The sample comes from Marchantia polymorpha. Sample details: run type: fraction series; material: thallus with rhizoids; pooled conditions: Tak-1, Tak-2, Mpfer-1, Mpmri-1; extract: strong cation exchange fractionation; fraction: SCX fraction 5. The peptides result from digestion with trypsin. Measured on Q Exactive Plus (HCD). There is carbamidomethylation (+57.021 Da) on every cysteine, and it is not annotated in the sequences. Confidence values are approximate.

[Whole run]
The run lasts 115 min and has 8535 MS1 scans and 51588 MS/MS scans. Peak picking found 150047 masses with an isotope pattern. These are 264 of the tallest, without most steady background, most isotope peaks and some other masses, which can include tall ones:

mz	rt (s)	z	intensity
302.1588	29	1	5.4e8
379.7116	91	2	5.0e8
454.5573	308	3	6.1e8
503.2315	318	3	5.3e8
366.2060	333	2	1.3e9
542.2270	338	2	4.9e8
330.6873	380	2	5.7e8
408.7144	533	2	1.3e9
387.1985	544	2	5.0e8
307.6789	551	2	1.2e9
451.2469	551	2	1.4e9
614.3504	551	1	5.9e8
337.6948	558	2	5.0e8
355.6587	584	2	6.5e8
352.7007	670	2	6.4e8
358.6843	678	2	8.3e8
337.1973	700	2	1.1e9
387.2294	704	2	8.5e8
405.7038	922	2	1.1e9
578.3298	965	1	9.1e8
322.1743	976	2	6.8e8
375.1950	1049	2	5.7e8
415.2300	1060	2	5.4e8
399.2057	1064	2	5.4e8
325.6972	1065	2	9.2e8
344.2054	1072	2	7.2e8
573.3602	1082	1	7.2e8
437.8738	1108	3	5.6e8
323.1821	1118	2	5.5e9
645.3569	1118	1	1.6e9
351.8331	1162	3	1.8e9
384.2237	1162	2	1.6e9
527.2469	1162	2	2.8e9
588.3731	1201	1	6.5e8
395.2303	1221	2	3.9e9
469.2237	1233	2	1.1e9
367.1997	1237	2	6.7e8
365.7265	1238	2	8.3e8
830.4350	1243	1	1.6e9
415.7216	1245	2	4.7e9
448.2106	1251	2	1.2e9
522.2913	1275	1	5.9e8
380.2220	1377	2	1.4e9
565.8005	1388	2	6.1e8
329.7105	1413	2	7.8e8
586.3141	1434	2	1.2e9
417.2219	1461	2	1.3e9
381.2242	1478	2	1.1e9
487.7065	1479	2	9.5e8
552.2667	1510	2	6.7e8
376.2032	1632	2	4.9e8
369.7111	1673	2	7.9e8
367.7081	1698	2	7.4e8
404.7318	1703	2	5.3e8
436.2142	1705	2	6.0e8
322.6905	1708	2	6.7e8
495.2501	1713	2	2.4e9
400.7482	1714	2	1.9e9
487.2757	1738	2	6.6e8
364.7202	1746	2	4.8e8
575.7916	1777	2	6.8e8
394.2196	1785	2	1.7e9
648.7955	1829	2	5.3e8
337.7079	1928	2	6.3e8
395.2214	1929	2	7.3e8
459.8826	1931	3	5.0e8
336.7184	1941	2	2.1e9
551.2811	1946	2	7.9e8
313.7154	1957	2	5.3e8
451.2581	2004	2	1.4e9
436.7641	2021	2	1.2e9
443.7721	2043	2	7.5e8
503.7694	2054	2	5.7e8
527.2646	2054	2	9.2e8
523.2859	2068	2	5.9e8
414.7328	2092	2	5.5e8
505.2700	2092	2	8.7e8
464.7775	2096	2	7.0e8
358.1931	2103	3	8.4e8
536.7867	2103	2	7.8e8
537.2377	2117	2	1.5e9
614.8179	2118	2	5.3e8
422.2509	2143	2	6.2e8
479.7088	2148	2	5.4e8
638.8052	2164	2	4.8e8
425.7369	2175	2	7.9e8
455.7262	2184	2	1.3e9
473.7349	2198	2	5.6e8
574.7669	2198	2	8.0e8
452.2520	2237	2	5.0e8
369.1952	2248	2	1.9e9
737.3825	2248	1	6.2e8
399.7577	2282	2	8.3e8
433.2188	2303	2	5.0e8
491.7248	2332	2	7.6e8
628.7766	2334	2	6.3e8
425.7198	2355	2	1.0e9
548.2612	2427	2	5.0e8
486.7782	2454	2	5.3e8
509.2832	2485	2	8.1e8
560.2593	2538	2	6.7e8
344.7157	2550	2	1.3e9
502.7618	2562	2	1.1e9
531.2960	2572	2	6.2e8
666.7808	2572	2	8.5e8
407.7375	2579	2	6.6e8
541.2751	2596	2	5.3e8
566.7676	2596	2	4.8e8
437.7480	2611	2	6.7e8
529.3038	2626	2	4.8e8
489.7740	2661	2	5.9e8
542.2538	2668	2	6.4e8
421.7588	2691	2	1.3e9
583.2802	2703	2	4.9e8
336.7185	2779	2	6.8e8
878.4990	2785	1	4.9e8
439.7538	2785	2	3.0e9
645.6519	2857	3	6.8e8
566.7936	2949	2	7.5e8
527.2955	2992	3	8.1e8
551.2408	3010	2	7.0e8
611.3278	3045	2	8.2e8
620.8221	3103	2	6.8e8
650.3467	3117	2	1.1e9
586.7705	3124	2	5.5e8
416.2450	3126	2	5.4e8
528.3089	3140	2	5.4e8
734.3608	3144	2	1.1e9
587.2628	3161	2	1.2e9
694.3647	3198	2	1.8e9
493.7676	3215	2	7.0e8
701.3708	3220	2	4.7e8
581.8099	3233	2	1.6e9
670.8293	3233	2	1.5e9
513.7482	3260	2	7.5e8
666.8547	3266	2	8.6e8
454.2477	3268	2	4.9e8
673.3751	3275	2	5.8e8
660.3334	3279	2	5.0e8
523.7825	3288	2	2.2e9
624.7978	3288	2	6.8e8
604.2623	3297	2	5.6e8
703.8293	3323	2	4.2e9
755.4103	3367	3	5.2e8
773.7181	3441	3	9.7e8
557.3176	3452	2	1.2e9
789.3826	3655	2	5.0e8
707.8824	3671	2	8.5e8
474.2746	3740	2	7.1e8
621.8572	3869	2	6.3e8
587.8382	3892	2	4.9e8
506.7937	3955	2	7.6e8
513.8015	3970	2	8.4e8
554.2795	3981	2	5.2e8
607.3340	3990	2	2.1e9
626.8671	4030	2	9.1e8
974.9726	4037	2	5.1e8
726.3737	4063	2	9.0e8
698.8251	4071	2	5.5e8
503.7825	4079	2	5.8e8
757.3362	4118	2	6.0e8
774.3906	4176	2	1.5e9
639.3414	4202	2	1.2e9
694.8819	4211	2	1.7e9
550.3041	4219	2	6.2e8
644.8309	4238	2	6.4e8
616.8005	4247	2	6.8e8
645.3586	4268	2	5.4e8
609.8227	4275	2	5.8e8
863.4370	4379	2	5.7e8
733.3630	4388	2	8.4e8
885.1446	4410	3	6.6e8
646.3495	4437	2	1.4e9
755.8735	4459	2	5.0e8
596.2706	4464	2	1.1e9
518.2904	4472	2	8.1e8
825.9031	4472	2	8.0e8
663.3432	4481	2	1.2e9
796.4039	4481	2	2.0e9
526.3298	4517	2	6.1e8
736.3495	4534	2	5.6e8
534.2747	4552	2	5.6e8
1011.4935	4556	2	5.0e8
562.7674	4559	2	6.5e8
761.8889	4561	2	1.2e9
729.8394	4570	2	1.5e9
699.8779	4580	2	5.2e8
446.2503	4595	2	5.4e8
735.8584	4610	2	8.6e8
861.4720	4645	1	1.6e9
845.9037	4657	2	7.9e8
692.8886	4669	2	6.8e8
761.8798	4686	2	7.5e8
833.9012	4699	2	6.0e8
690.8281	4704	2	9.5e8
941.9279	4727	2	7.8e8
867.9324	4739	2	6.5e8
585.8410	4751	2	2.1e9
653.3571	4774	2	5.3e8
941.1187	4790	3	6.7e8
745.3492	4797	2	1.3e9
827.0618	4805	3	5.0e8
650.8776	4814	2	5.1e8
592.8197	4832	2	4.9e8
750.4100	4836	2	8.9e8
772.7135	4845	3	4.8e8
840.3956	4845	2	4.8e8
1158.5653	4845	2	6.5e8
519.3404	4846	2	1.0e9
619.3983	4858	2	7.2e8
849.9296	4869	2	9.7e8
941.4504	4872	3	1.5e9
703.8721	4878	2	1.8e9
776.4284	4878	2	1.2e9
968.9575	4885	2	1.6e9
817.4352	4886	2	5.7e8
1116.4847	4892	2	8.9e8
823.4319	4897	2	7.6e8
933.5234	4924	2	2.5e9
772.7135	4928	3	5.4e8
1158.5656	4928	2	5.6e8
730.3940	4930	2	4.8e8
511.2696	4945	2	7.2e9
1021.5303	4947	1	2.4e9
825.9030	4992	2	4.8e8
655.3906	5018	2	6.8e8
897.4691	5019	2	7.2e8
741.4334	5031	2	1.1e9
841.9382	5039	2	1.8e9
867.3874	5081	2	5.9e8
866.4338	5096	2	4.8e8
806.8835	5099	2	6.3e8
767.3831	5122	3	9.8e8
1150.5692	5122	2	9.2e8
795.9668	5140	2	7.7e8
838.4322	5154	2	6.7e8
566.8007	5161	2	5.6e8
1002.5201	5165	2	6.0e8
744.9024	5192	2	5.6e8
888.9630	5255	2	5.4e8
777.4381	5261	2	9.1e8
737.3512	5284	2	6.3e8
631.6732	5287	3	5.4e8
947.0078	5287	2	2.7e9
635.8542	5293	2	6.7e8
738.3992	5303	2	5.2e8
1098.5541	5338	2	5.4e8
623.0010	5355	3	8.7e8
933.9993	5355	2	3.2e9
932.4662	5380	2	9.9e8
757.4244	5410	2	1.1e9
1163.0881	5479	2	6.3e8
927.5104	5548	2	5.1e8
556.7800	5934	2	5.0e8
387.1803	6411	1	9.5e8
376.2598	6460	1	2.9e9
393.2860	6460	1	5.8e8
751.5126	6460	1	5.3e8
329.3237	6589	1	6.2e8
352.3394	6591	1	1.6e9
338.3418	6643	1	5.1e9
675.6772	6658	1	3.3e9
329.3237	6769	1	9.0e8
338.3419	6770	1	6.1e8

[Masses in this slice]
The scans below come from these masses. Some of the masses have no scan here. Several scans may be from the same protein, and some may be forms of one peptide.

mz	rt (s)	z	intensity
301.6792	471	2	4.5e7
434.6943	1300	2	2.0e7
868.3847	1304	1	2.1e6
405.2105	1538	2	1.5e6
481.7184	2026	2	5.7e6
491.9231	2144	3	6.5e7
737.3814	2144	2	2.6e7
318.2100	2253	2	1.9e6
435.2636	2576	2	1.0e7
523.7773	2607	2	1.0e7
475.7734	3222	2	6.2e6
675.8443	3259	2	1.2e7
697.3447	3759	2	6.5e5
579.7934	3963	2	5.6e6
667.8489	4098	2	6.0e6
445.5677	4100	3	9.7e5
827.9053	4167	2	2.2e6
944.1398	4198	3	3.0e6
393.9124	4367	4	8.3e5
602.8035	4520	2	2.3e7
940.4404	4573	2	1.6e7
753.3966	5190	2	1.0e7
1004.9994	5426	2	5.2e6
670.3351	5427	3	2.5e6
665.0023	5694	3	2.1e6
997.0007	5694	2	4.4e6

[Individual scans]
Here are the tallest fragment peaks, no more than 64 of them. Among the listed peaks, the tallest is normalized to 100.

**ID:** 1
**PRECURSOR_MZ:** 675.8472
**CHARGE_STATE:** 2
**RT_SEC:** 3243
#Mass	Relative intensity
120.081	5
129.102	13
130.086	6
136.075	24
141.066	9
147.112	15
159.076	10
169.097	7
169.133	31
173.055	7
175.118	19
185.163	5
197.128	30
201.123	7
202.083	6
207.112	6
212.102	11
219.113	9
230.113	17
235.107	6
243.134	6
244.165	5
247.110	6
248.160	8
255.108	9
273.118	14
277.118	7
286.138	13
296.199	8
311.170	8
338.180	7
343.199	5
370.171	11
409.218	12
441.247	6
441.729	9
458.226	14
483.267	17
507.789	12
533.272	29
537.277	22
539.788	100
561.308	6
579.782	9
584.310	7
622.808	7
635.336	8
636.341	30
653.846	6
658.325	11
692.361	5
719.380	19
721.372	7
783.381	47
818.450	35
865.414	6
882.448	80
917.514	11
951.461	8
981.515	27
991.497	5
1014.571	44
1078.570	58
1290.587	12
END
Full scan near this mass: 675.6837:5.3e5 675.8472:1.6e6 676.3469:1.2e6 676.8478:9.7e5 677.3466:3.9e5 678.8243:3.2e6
Interpretation: ASNPVVM[Oxidation]VQAYR
Conf.: 99%
Ion assignments:
- 136.075: Imm-Y
- 141.066: b2-H2O
- 159.076: b2
- 169.133: internal PV-CO
- 175.118: y1
- 197.128: internal PV
- 202.083: internal SN
- 207.112: internal AY-CO
- 212.102: internal NP
- 219.113: internal VM[Oxidation]-CO
- 235.107: internal AY
- 247.110: internal VM[Oxidation]
- 255.108: b3-H2O
- 273.118: b3
- 311.170: internal NPV
- 338.180: y2
- 370.171: b4
- 409.218: y3
- 441.729: y7++
- 507.789: y9-CH4SO++
- 537.277: y4
- 539.788: y9++
- 636.341: y5
- 719.380: y6-CH4SO
- 783.381: y6
- 818.450: y7-CH4SO
- 865.414: y7-NH3
- 882.448: y7
- 917.514: y8-CH4SO
- 981.515: y8
- 1014.571: y9-CH4SO
- 1078.570: y9

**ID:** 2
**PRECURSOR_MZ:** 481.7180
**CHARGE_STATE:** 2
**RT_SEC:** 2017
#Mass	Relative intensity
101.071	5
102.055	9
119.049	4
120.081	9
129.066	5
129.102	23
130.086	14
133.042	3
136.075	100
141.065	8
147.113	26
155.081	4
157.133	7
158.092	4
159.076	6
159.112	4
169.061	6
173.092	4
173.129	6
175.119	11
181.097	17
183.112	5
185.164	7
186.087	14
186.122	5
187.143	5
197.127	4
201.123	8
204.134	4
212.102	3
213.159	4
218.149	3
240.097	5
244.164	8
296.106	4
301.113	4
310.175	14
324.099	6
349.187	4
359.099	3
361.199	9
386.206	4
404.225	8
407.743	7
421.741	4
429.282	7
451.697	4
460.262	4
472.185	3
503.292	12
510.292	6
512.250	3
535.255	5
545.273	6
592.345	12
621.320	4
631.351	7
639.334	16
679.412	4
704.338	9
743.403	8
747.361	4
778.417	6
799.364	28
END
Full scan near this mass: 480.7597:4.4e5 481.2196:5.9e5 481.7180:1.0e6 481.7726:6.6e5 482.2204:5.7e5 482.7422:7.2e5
Interpretation: YCESIYK
Conf.: 98%
Ion assignments:
- 102.055: Imm-E
- 129.102: y1-H2O
- 130.086: y1-NH3
- 133.042: Imm-C(cam)
- 136.075: Imm-Y
- 147.113: y1
- 296.106: a2
- 310.175: y2
- 324.099: b2
- 510.292: y4
- 621.320: y5-H2O
- 639.334: y5
- 799.364: y6

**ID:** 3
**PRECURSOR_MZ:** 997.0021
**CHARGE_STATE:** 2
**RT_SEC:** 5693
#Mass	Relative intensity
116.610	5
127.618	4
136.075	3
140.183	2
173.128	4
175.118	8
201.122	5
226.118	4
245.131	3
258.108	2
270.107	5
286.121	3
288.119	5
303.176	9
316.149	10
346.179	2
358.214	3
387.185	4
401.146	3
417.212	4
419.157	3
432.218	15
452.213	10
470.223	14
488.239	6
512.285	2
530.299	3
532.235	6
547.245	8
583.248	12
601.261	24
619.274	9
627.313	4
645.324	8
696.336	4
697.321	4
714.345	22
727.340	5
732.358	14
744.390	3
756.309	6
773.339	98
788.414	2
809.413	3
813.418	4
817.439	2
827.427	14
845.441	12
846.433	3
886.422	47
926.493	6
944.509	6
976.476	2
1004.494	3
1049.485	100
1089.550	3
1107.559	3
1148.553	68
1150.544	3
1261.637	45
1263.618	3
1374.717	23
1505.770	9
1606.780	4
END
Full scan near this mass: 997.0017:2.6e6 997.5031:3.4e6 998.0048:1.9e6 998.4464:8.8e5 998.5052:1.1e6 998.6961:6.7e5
Interpretation: SLDATMLLVYLPEDEQR
Conf.: 99%
Ion assignments:
- 136.075: Imm-Y
- 173.128: a2
- 175.118: y1
- 201.122: b2
- 245.131: internal ML
- 258.108: internal EQ
- 270.107: internal DAT-H2O
- 288.119: internal DAT
- 303.176: y2
- 316.149: b3
- 346.179: internal TML
- 358.214: internal MLL
- 387.185: b4
- 417.212: internal ATML
- 419.157: internal DATM
- 432.218: y3
- 470.223: b5-H2O
- 547.245: y4
- 601.261: b6-H2O
- 619.274: b6
- 714.345: b7-H2O
- 732.358: b7
- 756.309: y6-NH3
- 773.339: y6
- 827.427: b8-H2O
- 845.441: b8
- 886.422: y7
- 926.493: b9-H2O
- 944.509: b9
- 1049.485: y8
- 1148.553: y9
- 1261.637: y10
- 1374.717: y11
- 1505.770: y12

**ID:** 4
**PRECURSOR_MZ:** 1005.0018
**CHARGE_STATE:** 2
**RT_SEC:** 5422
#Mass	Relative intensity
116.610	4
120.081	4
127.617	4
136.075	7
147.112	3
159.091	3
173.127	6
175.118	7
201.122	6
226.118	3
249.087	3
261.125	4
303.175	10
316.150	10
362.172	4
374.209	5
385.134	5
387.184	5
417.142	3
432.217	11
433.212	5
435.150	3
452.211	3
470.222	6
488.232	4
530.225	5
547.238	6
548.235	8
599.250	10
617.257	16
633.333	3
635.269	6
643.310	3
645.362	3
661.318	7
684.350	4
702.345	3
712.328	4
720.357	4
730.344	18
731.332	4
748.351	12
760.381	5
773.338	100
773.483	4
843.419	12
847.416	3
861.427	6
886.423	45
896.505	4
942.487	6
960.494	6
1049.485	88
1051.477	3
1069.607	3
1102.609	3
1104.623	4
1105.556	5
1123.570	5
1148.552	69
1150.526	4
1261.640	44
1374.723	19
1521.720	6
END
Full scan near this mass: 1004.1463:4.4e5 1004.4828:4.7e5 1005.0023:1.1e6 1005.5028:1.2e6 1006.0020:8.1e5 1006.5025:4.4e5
Relative to scan 3, this peptide measures about 16.00 Da heavier. Recurring here: scan 3's y3, y4, y6, y7, y8, y9, y10 and y11. Moved by the same mass: scan 3's b6 to 635.269, b7 to 748.351, b8 to 861.427, b9 to 960.494.
Interpretation: SLDATM[Oxidation]LLVYLPEDEQR
Conf.: 99%
Ion assignments:
- 136.075: Imm-Y
- 173.127: a2
- 175.118: y1
- 201.122: b2
- 249.087: internal TM[Oxidation]
- 261.125: internal M[Oxidation]L
- 303.175: y2
- 316.150: b3
- 362.172: internal TM[Oxidation]L
- 374.209: internal M[Oxidation]LL
- 387.184: b4
- 432.217: y3
- 433.212: internal ATM[Oxidation]L
- 435.150: internal DATM[Oxidation]
- 470.222: b5-H2O
- 488.232: b5
- 530.225: y4-NH3
- 547.238: y4
- 617.257: b6-H2O
- 635.269: b6
- 684.350: b7-CH4SO
- 720.357: a7
- 730.344: b7-H2O
- 748.351: b7
- 773.338: y6
- 843.419: b8-H2O
- 847.416: y14++
- 861.427: b8
- 886.423: y7
- 896.505: b9-CH4SO
- 942.487: b9-H2O
- 960.494: b9
- 1049.485: y8
- 1105.556: b10-H2O
- 1123.570: b10
- 1148.552: y9
- 1261.640: y10
- 1374.723: y11

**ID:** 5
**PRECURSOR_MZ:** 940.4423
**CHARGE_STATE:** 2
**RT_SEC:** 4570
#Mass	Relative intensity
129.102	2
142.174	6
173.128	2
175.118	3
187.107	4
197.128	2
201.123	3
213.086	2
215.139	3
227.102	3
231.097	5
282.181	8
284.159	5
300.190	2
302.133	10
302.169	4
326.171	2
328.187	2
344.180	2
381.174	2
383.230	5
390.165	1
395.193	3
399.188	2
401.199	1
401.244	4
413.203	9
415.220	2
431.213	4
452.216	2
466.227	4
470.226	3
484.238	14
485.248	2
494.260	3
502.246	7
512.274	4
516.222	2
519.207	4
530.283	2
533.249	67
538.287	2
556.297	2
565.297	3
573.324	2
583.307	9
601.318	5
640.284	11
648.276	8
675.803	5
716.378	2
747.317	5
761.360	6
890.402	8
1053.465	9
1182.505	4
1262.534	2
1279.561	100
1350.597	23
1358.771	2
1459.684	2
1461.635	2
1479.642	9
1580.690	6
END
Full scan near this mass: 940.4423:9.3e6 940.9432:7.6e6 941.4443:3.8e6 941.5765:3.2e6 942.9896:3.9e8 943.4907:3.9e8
Interpretation: VSLTEAPEYEIDPCTR
Conf.: 99%
Ion assignments:
- 173.128: internal SL-CO
- 175.118: y1
- 187.107: b2
- 197.128: internal LT-H2O
- 201.123: internal SL
- 213.086: internal DP
- 215.139: internal LT
- 227.102: internal PE
- 231.097: internal TE
- 282.181: b3-H2O
- 284.159: internal SLT-H2O
- 300.190: b3
- 302.133: internal TEA
- 302.169: internal SLT
- 326.171: internal IDP
- 344.180: internal LTE
- 383.230: b4-H2O
- 390.165: internal PEY
- 399.188: internal TEAP
- 415.220: internal LTEA
- 431.213: internal SLTE
- 512.274: b5-H2O
- 516.222: y4-NH3
- 519.207: internal PEYE
- 530.283: b5
- 533.249: y4
- 573.324: a6
- 583.307: b6-H2O
- 601.318: b6
- 640.284: y10++
- 648.276: y5
- 675.803: y11++
- 747.317: internal PEYEID
- 761.360: y6
- 890.402: y7
- 1053.465: y8
- 1182.505: y9
- 1262.534: y10-NH3
- 1279.561: y10
- 1350.597: y11
- 1461.635: y12-H2O
- 1479.642: y12
- 1580.690: y13

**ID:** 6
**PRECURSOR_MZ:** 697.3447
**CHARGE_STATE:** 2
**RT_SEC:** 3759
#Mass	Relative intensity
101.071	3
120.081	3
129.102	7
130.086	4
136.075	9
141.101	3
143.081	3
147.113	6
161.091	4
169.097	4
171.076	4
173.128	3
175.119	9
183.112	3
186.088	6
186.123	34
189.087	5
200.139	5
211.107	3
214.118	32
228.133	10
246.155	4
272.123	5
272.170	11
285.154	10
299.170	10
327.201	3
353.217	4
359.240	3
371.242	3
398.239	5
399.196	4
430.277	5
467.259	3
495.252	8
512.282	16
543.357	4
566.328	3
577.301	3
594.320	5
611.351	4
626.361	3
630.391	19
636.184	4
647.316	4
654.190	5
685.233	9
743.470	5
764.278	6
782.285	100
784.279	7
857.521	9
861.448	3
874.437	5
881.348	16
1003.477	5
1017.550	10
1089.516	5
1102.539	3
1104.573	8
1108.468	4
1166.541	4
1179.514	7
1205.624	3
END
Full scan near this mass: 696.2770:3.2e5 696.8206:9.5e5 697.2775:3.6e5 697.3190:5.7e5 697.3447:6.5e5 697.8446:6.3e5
Interpretation: INYENIM[Oxidation]EVPR
Conf.: 90%
Ion assignments:
- 136.075: Imm-Y
- 175.119: y1
- 200.139: a2
- 211.107: b2-NH3
- 228.133: b2
- 272.170: y2
- 371.242: y3
- 647.316: y5
- 874.437: y7
- 1003.477: y8
- 1166.541: y9
Probably mixed in: STTSCNISIALAR (2+, m/z 697.36): b2 189.087, y2 246.155, y3 359.240, y4 430.277, y5 543.357, y6 630.391, y7 743.470, y8 857.521, y9 1017.550, y10 1104.573, y11 1205.624

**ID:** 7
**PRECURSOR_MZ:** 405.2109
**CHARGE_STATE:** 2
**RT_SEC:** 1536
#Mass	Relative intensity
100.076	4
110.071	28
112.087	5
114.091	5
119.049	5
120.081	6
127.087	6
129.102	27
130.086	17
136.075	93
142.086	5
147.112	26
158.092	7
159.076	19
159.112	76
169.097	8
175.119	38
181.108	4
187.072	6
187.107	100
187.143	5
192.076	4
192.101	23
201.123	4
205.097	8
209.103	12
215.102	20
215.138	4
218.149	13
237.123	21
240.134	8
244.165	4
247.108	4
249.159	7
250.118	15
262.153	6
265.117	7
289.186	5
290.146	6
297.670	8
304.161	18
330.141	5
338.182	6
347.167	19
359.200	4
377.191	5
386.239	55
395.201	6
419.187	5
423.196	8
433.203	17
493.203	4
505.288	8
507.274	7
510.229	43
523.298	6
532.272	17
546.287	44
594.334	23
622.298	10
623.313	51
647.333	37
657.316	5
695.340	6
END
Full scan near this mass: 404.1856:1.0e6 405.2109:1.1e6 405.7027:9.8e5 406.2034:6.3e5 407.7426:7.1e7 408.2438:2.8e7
Interpretation: SVIYGDR
Conf.: 90%
Ion assignments:
- 112.087: Imm-R-NH3
- 136.075: Imm-Y
- 158.092: y1-NH3
- 159.112: a2
- 169.097: b2-H2O
- 175.119: y1
- 187.107: b2
- 247.108: y4-NH3++
- 290.146: y2
- 330.141: y3-NH3
- 347.167: y3
- 493.203: y4-NH3
- 510.229: y4
- 623.313: y5

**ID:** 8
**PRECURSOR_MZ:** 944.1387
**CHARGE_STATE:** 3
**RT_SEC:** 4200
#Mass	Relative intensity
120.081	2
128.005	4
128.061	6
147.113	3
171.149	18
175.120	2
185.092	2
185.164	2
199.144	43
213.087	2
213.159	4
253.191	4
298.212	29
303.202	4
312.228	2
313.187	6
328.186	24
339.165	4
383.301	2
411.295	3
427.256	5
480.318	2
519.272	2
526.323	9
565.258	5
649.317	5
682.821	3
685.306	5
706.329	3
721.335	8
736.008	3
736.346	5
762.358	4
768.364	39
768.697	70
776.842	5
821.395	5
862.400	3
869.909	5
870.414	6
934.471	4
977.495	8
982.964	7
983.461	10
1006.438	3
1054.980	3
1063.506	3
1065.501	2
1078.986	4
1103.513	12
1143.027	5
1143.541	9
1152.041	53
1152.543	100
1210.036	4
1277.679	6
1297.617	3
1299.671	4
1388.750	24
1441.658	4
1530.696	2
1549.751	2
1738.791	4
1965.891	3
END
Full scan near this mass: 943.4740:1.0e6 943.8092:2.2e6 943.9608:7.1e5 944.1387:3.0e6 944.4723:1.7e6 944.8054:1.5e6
Interpretation: unidentified

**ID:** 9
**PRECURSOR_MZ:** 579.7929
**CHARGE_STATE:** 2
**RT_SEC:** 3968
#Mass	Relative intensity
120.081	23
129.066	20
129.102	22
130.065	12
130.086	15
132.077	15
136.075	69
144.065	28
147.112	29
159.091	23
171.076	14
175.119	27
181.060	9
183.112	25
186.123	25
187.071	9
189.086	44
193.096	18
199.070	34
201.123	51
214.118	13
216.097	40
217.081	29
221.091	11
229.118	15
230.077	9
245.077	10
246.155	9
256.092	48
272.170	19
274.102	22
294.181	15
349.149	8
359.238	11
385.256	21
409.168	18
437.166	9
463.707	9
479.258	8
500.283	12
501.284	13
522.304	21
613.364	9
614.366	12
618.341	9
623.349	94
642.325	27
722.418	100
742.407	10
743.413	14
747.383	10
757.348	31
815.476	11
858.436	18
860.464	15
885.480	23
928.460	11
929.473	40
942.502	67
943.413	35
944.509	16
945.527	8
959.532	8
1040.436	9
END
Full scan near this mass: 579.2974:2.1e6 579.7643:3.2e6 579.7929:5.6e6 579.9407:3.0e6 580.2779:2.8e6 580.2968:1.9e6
Interpretation: DTGYVTYLAR
Conf.: 99%
Ion assignments:
- 136.075: Imm-Y
- 175.119: y1
- 183.112: internal VT-H2O
- 189.086: a2
- 193.096: internal GY-CO
- 199.070: b2-H2O
- 201.123: internal VT
- 217.081: b2
- 221.091: internal GY
- 246.155: y2
- 256.092: b3-H2O
- 274.102: b3
- 359.238: y3
- 409.168: a4
- 437.166: b4
- 522.304: y4
- 623.349: y5
- 722.418: y6
- 885.480: y7
- 942.502: y8

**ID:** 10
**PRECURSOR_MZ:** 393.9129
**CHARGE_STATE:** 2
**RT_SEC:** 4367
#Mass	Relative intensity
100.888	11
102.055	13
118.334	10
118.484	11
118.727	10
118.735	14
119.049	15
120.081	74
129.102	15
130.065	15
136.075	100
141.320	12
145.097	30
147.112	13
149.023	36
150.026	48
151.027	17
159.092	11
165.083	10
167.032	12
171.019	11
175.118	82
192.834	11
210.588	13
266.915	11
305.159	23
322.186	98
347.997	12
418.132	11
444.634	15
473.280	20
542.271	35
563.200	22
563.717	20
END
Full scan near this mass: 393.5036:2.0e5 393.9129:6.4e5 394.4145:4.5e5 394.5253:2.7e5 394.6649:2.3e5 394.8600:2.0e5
Interpretation: no reliable match

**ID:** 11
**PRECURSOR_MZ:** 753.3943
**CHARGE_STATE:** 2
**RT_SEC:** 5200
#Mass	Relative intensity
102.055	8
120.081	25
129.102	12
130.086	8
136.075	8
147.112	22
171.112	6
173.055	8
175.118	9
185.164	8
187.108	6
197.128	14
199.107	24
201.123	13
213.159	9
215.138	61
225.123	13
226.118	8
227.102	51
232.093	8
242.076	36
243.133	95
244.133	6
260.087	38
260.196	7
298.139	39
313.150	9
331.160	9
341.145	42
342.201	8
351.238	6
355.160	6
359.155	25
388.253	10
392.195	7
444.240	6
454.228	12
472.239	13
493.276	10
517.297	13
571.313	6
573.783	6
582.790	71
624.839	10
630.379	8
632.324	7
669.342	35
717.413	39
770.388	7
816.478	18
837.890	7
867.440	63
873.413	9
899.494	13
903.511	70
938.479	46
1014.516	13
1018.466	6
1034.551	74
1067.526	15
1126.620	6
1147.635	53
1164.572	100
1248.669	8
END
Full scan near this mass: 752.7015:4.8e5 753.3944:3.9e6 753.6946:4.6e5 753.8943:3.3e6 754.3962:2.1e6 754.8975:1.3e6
Interpretation: DGSVLMSVSLEQLK
Conf.: 99%
Ion assignments:
- 102.055: Imm-E
- 129.102: y1-H2O
- 130.086: y1-NH3
- 147.112: y1
- 173.055: b2
- 232.093: a3
- 242.076: b3-H2O
- 260.087: b3
- 260.196: y2
- 331.160: a4
- 341.145: b4-H2O
- 359.155: b4
- 388.253: y3
- 454.228: b5-H2O
- 472.239: b5
- 517.297: y4
- 630.379: y5
- 717.413: y6
- 816.478: y7
- 903.511: y8
- 1034.551: y9
- 1147.635: y10

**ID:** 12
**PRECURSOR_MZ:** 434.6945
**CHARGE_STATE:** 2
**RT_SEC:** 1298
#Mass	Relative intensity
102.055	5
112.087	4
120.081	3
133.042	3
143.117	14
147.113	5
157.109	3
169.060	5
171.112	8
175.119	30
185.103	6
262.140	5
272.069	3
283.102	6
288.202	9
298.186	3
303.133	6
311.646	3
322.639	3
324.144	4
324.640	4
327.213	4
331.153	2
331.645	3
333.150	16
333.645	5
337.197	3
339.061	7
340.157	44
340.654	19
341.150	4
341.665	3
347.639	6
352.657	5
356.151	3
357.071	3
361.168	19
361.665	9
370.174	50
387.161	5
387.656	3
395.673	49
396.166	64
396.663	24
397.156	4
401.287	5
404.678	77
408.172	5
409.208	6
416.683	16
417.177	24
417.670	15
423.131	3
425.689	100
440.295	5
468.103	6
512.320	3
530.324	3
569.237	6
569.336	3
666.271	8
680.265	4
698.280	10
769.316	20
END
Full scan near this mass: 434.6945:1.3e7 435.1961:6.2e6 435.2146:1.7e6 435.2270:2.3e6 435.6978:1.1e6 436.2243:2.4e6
Interpretation: VAECFDK
Conf.: 90%
Ion assignments:
- 102.055: Imm-E
- 120.081: Imm-F
- 133.042: Imm-C(cam)
- 143.117: a2
- 147.113: y1
- 171.112: b2
- 262.140: y2
- 409.208: y3
- 423.131: internal CFD
- 425.689: precursor-H2O++
- 569.237: y4
- 680.265: y5-H2O
- 698.280: y5
- 769.316: y6

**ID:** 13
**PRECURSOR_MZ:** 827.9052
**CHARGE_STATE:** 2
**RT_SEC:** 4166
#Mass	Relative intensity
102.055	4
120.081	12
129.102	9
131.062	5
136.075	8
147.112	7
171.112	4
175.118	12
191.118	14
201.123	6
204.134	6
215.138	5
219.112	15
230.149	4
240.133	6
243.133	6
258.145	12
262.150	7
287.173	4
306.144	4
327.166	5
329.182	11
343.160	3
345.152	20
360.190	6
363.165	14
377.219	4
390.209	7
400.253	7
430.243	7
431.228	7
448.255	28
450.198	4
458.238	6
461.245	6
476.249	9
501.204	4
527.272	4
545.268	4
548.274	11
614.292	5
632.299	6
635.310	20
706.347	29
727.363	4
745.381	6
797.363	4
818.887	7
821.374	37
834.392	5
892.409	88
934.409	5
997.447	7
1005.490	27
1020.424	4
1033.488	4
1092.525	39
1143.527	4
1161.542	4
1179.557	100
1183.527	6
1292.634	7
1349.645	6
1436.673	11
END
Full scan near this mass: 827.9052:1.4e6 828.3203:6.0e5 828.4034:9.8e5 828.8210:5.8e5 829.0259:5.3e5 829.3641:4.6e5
Interpretation: AFSGISSIADASSAQSR
Conf.: 99%
Ion assignments:
- 120.081: Imm-F
- 171.112: internal GI
- 175.118: y1
- 191.118: a2
- 201.123: internal IS
- 219.112: b2
- 240.133: internal SGI-H2O
- 258.145: internal SGI
- 262.150: y2
- 306.144: b3
- 345.152: b4-H2O
- 363.165: b4
- 390.209: y3
- 448.255: a5
- 458.238: b5-H2O
- 461.245: y4
- 476.249: b5
- 545.268: b6-H2O
- 548.274: y5
- 632.299: b7-H2O
- 635.310: y6
- 706.347: y7
- 745.381: b8-H2O
- 821.374: y8
- 892.409: y9
- 1005.490: y10
- 1092.525: y11
- 1161.542: y12-H2O
- 1179.557: y12
- 1292.634: y13

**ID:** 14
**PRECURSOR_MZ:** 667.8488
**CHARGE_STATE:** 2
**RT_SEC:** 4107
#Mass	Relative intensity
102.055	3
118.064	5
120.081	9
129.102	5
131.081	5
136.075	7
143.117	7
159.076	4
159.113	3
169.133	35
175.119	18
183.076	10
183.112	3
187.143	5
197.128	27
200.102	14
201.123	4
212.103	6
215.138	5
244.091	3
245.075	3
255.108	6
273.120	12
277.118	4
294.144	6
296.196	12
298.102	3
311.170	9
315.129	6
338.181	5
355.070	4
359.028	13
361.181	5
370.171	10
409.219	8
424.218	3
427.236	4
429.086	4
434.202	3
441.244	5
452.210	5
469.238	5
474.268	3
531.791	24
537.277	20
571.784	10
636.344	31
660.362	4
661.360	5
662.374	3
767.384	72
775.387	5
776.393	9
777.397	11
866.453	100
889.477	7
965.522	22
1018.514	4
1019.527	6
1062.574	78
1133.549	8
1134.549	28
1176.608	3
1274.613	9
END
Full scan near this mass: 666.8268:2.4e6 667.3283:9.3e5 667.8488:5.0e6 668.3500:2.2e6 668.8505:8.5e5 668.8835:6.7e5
Relative to scan 1, this peptide measures about 16.00 Da lighter. The peaks in common include that scan's b2, b3, b4, y1, y2, y3, y4 and y5. Moved by the same mass, divided by the ion's charge: scan 1's y6 to 767.384, y7 to 866.453, y8 to 965.522, y9 to 1062.574, y9++ to 531.791.
Interpretation: ASNPVVMVQAYR
Conf.: 99%
Ion assignments:
- 131.081: a2
- 136.075: Imm-Y
- 159.076: b2
- 169.133: internal PV-CO
- 175.119: y1
- 197.128: internal PV
- 200.102: internal QA
- 212.103: internal NP
- 255.108: b3-H2O
- 273.120: b3
- 296.196: internal PVV
- 311.170: internal NPV
- 338.181: y2
- 370.171: b4
- 409.219: y3
- 427.236: internal PVVM
- 441.244: a5
- 452.210: b5-NH3
- 469.238: b5
- 531.791: y9++
- 537.277: y4
- 636.344: y5
- 767.384: y6
- 866.453: y7
- 965.522: y8
- 1062.574: y9
- 1176.608: y10

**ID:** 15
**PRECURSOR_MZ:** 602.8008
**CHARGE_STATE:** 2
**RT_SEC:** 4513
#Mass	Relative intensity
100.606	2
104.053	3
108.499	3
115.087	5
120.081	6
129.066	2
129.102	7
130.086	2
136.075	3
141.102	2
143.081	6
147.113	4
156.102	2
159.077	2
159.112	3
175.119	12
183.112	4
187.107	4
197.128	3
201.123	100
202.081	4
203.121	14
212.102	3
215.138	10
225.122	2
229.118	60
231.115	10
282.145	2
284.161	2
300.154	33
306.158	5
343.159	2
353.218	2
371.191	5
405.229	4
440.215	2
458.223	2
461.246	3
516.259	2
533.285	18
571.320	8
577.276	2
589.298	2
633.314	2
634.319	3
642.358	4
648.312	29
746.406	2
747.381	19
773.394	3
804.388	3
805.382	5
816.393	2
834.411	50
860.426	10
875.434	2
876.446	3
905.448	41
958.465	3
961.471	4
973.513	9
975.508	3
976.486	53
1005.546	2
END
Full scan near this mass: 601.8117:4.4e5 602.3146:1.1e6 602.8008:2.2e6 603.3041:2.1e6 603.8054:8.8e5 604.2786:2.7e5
Interpretation: DIAASVDQVMR
Conf.: 99%
Ion assignments:
- 104.053: Imm-M
- 115.087: internal AA-CO
- 143.081: internal AA
- 159.077: internal AS
- 159.112: internal SV-CO
- 175.119: y1
- 187.107: internal SV
- 201.123: a2
- 229.118: b2
- 282.145: b3-H2O
- 300.154: b3
- 306.158: y2
- 343.159: internal VDQ
- 371.191: b4
- 405.229: y3
- 440.215: b5-H2O
- 458.223: b5
- 516.259: y4-NH3
- 533.285: y4
- 648.312: y5
- 747.381: y6
- 816.393: y7-H2O
- 834.411: y7
- 905.448: y8
- 976.486: y9
Probably mixed in: MVLSMAPGLER (2+, m/z 602.32): b2 231.115, y5 571.320, y6 642.358, y7 773.394, y8 860.426, y9 973.513

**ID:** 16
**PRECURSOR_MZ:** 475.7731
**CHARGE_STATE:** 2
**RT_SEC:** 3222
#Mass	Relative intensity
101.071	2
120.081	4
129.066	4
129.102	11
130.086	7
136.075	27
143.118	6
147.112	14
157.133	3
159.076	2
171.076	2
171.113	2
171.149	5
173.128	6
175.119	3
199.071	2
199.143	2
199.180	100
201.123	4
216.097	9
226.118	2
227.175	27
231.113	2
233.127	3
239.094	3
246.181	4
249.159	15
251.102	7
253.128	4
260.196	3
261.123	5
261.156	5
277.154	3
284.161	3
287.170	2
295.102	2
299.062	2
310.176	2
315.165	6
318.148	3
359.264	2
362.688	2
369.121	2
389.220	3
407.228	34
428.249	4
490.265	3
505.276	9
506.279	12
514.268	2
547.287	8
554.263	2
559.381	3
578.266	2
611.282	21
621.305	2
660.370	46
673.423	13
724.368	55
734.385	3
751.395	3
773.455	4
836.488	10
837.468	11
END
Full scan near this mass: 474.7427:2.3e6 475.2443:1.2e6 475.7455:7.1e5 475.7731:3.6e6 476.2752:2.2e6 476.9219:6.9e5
Interpretation: LIIGM[Oxidation]PYK
Conf.: 99%
Ion assignments:
- 129.102: y1-H2O
- 130.086: y1-NH3
- 136.075: Imm-Y
- 143.118: internal IG-CO
- 147.112: y1
- 171.113: internal IG
- 199.180: a2
- 227.175: b2
- 233.127: internal PY-CO
- 261.123: internal PY
- 310.176: y2
- 318.148: internal IGM[Oxidation]
- 362.688: y6++
- 389.220: y3-H2O
- 407.228: y3
- 490.265: y4-CH4SO
- 547.287: y5-CH4SO
- 554.263: y4
- 611.282: y5
- 660.370: y6-CH4SO
- 724.368: y6
- 773.455: y7-CH4SO

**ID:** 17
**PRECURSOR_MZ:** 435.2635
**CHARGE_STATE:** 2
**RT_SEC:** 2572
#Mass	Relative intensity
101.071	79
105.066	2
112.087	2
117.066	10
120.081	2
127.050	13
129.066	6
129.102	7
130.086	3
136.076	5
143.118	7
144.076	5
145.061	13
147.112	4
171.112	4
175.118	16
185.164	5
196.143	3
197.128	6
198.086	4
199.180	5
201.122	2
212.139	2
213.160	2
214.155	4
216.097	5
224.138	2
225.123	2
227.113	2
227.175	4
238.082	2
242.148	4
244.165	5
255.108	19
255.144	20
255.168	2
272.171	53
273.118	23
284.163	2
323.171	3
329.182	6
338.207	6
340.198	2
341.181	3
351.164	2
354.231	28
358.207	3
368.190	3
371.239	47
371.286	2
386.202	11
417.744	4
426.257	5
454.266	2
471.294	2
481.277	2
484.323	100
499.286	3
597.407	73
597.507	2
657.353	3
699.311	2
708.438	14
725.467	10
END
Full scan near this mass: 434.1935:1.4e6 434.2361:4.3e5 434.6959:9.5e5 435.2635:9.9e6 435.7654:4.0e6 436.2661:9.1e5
Interpretation: GSQLLVPR
Conf.: 99%
Ion assignments:
- 101.071: Imm-Q
- 112.087: Imm-R-NH3
- 117.066: a2
- 127.050: b2-H2O
- 145.061: b2
- 175.118: y1
- 185.164: internal LV-CO
- 197.128: internal VP
- 198.086: internal SQ-H2O
- 199.180: internal LL-CO
- 213.160: internal LV
- 214.155: internal QL-CO
- 216.097: internal SQ
- 227.175: internal LL
- 242.148: internal QL
- 255.108: b3-H2O
- 255.144: y2-NH3
- 272.171: y2
- 273.118: b3
- 329.182: internal SQL
- 358.207: a4
- 368.190: b4-H2O
- 371.239: y3
- 386.202: b4
- 426.257: precursor-H2O++
- 471.294: a5
- 481.277: b5-H2O
- 484.323: y4
- 499.286: b5
- 597.407: y5
- 708.438: y6-NH3
- 725.467: y6

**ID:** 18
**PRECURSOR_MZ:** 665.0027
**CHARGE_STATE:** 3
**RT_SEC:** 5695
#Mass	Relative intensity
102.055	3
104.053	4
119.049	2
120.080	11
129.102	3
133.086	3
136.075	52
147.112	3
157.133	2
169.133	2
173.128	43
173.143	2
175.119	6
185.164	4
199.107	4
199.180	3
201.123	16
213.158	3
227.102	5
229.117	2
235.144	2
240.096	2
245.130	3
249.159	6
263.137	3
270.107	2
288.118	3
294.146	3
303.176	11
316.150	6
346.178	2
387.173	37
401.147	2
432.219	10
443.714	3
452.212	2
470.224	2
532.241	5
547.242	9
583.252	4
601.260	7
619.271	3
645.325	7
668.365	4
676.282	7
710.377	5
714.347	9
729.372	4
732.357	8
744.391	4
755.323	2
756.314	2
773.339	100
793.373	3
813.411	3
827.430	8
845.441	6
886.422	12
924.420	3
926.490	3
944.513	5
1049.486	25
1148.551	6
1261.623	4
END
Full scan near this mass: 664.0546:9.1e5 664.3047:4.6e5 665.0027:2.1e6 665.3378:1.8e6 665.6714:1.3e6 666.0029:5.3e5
Same neutral mass as scan 3, in a different charge state and at about the same time. The peaks in common include scan 3's y2, y3, y4, y6, y7, y8, y9 and y10.
Interpretation: SLDATMLLVYLPEDEQR
Conf.: 99%
Ion assignments:
- 102.055: Imm-E
- 104.053: Imm-M
- 136.075: Imm-Y
- 173.128: a2
- 175.119: y1
- 185.164: internal LV-CO
- 199.107: internal PE-CO
- 201.123: b2
- 213.158: internal LV
- 227.102: internal PE
- 229.117: internal LD
- 235.144: internal VY-CO
- 245.130: internal ML
- 263.137: internal VY
- 270.107: internal DAT-H2O
- 288.118: internal DAT
- 303.176: y2
- 316.150: b3
- 346.178: internal TML
- 387.173: y6++
- 432.219: y3
- 443.714: y7++
- 470.224: b5-H2O
- 547.242: y4
- 601.260: b6-H2O
- 619.271: b6
- 676.282: y5
- 714.347: b7-H2O
- 732.357: b7
- 755.323: y6-H2O
- 756.314: y6-NH3
- 773.339: y6
- 827.430: b8-H2O
- 845.441: b8
- 886.422: y7
- 926.490: b9-H2O
- 944.513: b9
- 1049.486: y8
- 1148.551: y9
- 1261.623: y10

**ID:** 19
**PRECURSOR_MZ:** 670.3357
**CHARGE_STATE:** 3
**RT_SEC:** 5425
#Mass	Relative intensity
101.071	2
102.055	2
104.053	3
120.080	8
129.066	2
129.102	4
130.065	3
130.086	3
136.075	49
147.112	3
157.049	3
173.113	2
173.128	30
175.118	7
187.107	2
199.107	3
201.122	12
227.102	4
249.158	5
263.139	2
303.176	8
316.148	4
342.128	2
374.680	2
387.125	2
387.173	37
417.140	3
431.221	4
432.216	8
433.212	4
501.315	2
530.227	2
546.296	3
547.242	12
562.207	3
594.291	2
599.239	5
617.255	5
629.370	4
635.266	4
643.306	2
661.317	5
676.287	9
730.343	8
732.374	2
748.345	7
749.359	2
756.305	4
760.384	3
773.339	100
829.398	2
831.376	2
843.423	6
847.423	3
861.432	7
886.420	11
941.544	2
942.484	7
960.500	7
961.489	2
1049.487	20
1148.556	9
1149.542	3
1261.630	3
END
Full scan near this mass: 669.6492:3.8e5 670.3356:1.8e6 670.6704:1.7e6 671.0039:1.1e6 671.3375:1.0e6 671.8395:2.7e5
The same neutral mass as scan 4, at another charge and at about the same time. Recurring here: scan 4's y3, y4, y6, y7, y8, y9, y10 and y14++.
Interpretation: SLDATM[Oxidation]LLVYLPEDEQR
Conf.: 99%
Ion assignments:
- 101.071: Imm-Q
- 102.055: Imm-E
- 104.053: Imm-M
- 136.075: Imm-Y
- 173.128: a2
- 175.118: y1
- 199.107: internal PE-CO
- 201.122: b2
- 227.102: internal PE
- 263.139: internal VY
- 303.176: y2
- 316.148: b3
- 342.128: internal PED
- 387.173: y6++
- 432.216: y3
- 433.212: internal ATM[Oxidation]L
- 547.242: y4
- 617.255: b6-H2O
- 635.266: b6
- 676.287: y5
- 730.343: b7-H2O
- 748.345: b7
- 756.305: y6-NH3
- 773.339: y6
- 843.423: b8-H2O
- 847.423: y14++
- 861.432: b8
- 886.420: y7
- 942.484: b9-H2O
- 960.500: b9
- 1049.487: y8
- 1148.556: y9
- 1261.630: y10

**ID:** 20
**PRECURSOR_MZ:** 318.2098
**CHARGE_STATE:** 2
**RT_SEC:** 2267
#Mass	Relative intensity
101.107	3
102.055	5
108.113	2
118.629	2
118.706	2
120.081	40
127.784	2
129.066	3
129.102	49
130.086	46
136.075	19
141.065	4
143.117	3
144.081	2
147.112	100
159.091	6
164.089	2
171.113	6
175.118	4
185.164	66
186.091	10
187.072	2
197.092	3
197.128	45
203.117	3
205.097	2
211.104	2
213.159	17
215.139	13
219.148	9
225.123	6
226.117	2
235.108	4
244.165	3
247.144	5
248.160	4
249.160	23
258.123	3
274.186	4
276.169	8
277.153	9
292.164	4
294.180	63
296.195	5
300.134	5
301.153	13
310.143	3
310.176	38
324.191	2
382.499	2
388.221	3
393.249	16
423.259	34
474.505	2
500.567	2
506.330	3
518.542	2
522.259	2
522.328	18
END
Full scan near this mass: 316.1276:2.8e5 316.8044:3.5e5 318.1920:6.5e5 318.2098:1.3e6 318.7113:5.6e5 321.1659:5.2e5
Interpretation: not identified

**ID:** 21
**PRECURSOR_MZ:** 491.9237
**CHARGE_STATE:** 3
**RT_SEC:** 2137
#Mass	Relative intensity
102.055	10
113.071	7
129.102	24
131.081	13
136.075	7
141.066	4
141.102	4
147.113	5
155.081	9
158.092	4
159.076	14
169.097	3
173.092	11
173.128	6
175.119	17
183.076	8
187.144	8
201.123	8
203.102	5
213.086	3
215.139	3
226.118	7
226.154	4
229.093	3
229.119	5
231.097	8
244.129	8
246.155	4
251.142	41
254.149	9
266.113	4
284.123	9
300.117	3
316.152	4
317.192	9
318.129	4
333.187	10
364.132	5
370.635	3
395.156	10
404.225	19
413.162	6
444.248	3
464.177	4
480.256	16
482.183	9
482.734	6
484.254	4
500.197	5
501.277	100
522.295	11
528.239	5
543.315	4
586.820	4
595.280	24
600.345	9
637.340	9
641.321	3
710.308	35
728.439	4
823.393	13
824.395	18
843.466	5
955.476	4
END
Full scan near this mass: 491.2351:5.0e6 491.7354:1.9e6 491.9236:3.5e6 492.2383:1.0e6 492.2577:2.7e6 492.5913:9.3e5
Interpretation: EATESLDKVPAGTR
Conf.: 99%
Ion assignments:
- 102.055: a1
- 131.081: internal GT-CO
- 141.066: internal GT-H2O
- 141.102: internal PA-CO
- 158.092: y1-NH3
- 159.076: internal GT
- 169.097: internal PA
- 173.092: a2
- 173.128: internal SL-CO
- 175.119: y1
- 183.076: b2-H2O
- 201.123: internal SL
- 203.102: internal TE-CO
- 213.086: internal TE-H2O
- 226.118: internal PAG
- 229.119: internal LD
- 231.097: internal TE
- 244.129: internal DK
- 251.142: y5++
- 284.123: b3-H2O
- 300.117: internal TES-H2O
- 316.152: internal SLD
- 318.129: internal TES
- 333.187: y3
- 404.225: y4
- 413.162: b4-H2O
- 444.248: internal SLDK
- 484.254: y5-NH3
- 500.197: b5-H2O
- 501.277: y5
- 522.295: y10++
- 586.820: y11++
- 600.345: y6
- 637.340: y12++
- 641.321: b13-H2O++
- 728.439: y7
- 843.466: y8
- 955.476: b9-H2O

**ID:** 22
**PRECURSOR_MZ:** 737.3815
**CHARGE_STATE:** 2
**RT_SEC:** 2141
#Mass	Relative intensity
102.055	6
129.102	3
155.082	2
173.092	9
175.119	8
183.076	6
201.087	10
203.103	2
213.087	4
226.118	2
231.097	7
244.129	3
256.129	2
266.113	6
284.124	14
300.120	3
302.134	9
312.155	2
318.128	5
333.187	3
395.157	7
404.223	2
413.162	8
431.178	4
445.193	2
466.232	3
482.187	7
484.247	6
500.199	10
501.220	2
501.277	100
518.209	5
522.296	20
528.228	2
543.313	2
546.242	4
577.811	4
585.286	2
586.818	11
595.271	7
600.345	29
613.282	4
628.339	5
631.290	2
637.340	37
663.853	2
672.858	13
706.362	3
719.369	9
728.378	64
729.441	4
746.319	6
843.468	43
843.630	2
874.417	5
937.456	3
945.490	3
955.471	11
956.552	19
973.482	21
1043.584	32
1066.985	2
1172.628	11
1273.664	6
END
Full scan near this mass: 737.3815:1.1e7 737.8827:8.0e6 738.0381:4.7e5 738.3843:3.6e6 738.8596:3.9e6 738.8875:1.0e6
Same neutral mass as scan 21, in a different charge state and at about the same time. The peaks in common include scan 21's y3, y4, y5, y6, y8, y10++, y11++ and y12++.
Interpretation: EATESLDKVPAGTR
Conf.: 99%
Ion assignments:
- 102.055: a1
- 173.092: a2
- 175.119: y1
- 183.076: b2-H2O
- 201.087: b2
- 203.103: internal TE-CO
- 213.087: internal TE-H2O
- 226.118: internal PAG
- 231.097: internal TE
- 244.129: internal DK
- 284.124: b3-H2O
- 300.120: internal TES-H2O
- 302.134: b3
- 318.128: internal TES
- 333.187: y3
- 404.223: y4
- 413.162: b4-H2O
- 431.178: b4
- 445.193: internal ESLD
- 484.247: y5-NH3
- 500.199: b5-H2O
- 501.277: y5
- 518.209: b5
- 522.296: y10++
- 577.811: y11-H2O++
- 586.818: y11++
- 600.345: y6
- 613.282: b6-H2O
- 628.339: y12-H2O++
- 631.290: b6
- 637.340: y12++
- 663.853: y13-H2O++
- 672.858: y13++
- 728.378: precursor-H2O++
- 746.319: b7
- 843.468: y8
- 874.417: b8
- 945.490: a9
- 955.471: b9-H2O
- 956.552: y9
- 973.482: b9
- 1043.584: y10
- 1172.628: y11
- 1273.664: y12

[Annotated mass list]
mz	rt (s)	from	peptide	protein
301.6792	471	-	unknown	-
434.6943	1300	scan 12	VAECFDK	4-hydroxy-3-methylbut-2-en-1-yl diphosphate synthase (ferredoxin), chloroplastic (A0A176WGN2)
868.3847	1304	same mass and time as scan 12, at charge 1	VAECFDK	4-hydroxy-3-methylbut-2-en-1-yl diphosphate synthase (ferredoxin), chloroplastic (A0A176WGN2)
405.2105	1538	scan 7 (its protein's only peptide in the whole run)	SVIYGDR	AMP-dependent synthetase/ligase domain-containing protein (A0A176VFR8) (rests on one peptide)
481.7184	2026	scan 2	YCESIYK	4-hydroxy-3-methylbut-2-en-1-yl diphosphate synthase (ferredoxin), chloroplastic (A0A176WGN2)
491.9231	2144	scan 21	EATESLDKVPAGTR	4-hydroxy-3-methylbut-2-en-1-yl diphosphate synthase (ferredoxin), chloroplastic (A0A176WGN2)
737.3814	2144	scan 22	EATESLDKVPAGTR	4-hydroxy-3-methylbut-2-en-1-yl diphosphate synthase (ferredoxin), chloroplastic (A0A176WGN2)
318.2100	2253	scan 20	unknown	-
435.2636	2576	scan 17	GSQLLVPR	4-hydroxy-3-methylbut-2-en-1-yl diphosphate synthase (ferredoxin), chloroplastic (A0A176WGN2)
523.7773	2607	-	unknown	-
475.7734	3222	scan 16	LIIGM[Oxidation]PYK	4-hydroxy-3-methylbut-2-en-1-yl diphosphate synthase (ferredoxin), chloroplastic (A0A176WGN2)
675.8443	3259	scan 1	ASNPVVM[Oxidation]VQAYR	4-hydroxy-3-methylbut-2-en-1-yl diphosphate synthase (ferredoxin), chloroplastic (A0A176WGN2)
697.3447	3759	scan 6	INYENIM[Oxidation]EVPR	RPL5
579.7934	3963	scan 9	DTGYVTYLAR	RPL5
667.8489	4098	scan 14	ASNPVVMVQAYR	4-hydroxy-3-methylbut-2-en-1-yl diphosphate synthase (ferredoxin), chloroplastic (A0A176WGN2)
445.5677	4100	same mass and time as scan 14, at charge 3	ASNPVVMVQAYR	4-hydroxy-3-methylbut-2-en-1-yl diphosphate synthase (ferredoxin), chloroplastic (A0A176WGN2)
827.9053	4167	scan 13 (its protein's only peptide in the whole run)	AFSGISSIADASSAQSR	CCB4 (A0AAF6ARQ5) (rests on one peptide)
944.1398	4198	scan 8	unknown	-
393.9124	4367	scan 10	unknown	-
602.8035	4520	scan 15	DIAASVDQVMR	4-hydroxy-3-methylbut-2-en-1-yl diphosphate synthase (ferredoxin), chloroplastic (A0A176WGN2)
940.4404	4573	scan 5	VSLTEAPEYEIDPCTR	4-hydroxy-3-methylbut-2-en-1-yl diphosphate synthase (ferredoxin), chloroplastic (A0A176WGN2)
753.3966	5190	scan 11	DGSVLMSVSLEQLK	4-hydroxy-3-methylbut-2-en-1-yl diphosphate synthase (ferredoxin), chloroplastic (A0A176WGN2)
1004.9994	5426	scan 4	SLDATM[Oxidation]LLVYLPEDEQR	4-hydroxy-3-methylbut-2-en-1-yl diphosphate synthase (ferredoxin), chloroplastic (A0A176WGN2)
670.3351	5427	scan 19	SLDATM[Oxidation]LLVYLPEDEQR	4-hydroxy-3-methylbut-2-en-1-yl diphosphate synthase (ferredoxin), chloroplastic (A0A176WGN2)
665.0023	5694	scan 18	SLDATMLLVYLPEDEQR	4-hydroxy-3-methylbut-2-en-1-yl diphosphate synthase (ferredoxin), chloroplastic (A0A176WGN2)
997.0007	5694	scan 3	SLDATMLLVYLPEDEQR	4-hydroxy-3-methylbut-2-en-1-yl diphosphate synthase (ferredoxin), chloroplastic (A0A176WGN2)

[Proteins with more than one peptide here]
- Scans 1, 2, 3, 4, 5, 11, 12, 14, 15, 16, 17, 18, 19, 21 and 22: 10 peptides of 4-hydroxy-3-methylbut-2-en-1-yl diphosphate synthase (ferredoxin), chloroplastic (AXG93_4874s1380, A0A176WGN2). These scans cover residues 75-82, 85-91, 125-135, 187-193, 292-303, 353-368, 421-434, 447-454, 512-525 and 544-560 of its 750 residues.
- Scans 6 and 9: 2 peptides of Large ribosomal subunit protein uL5m (RPL5, P26860). These scans cover residues 25-35 and 92-101 of its 188 residues.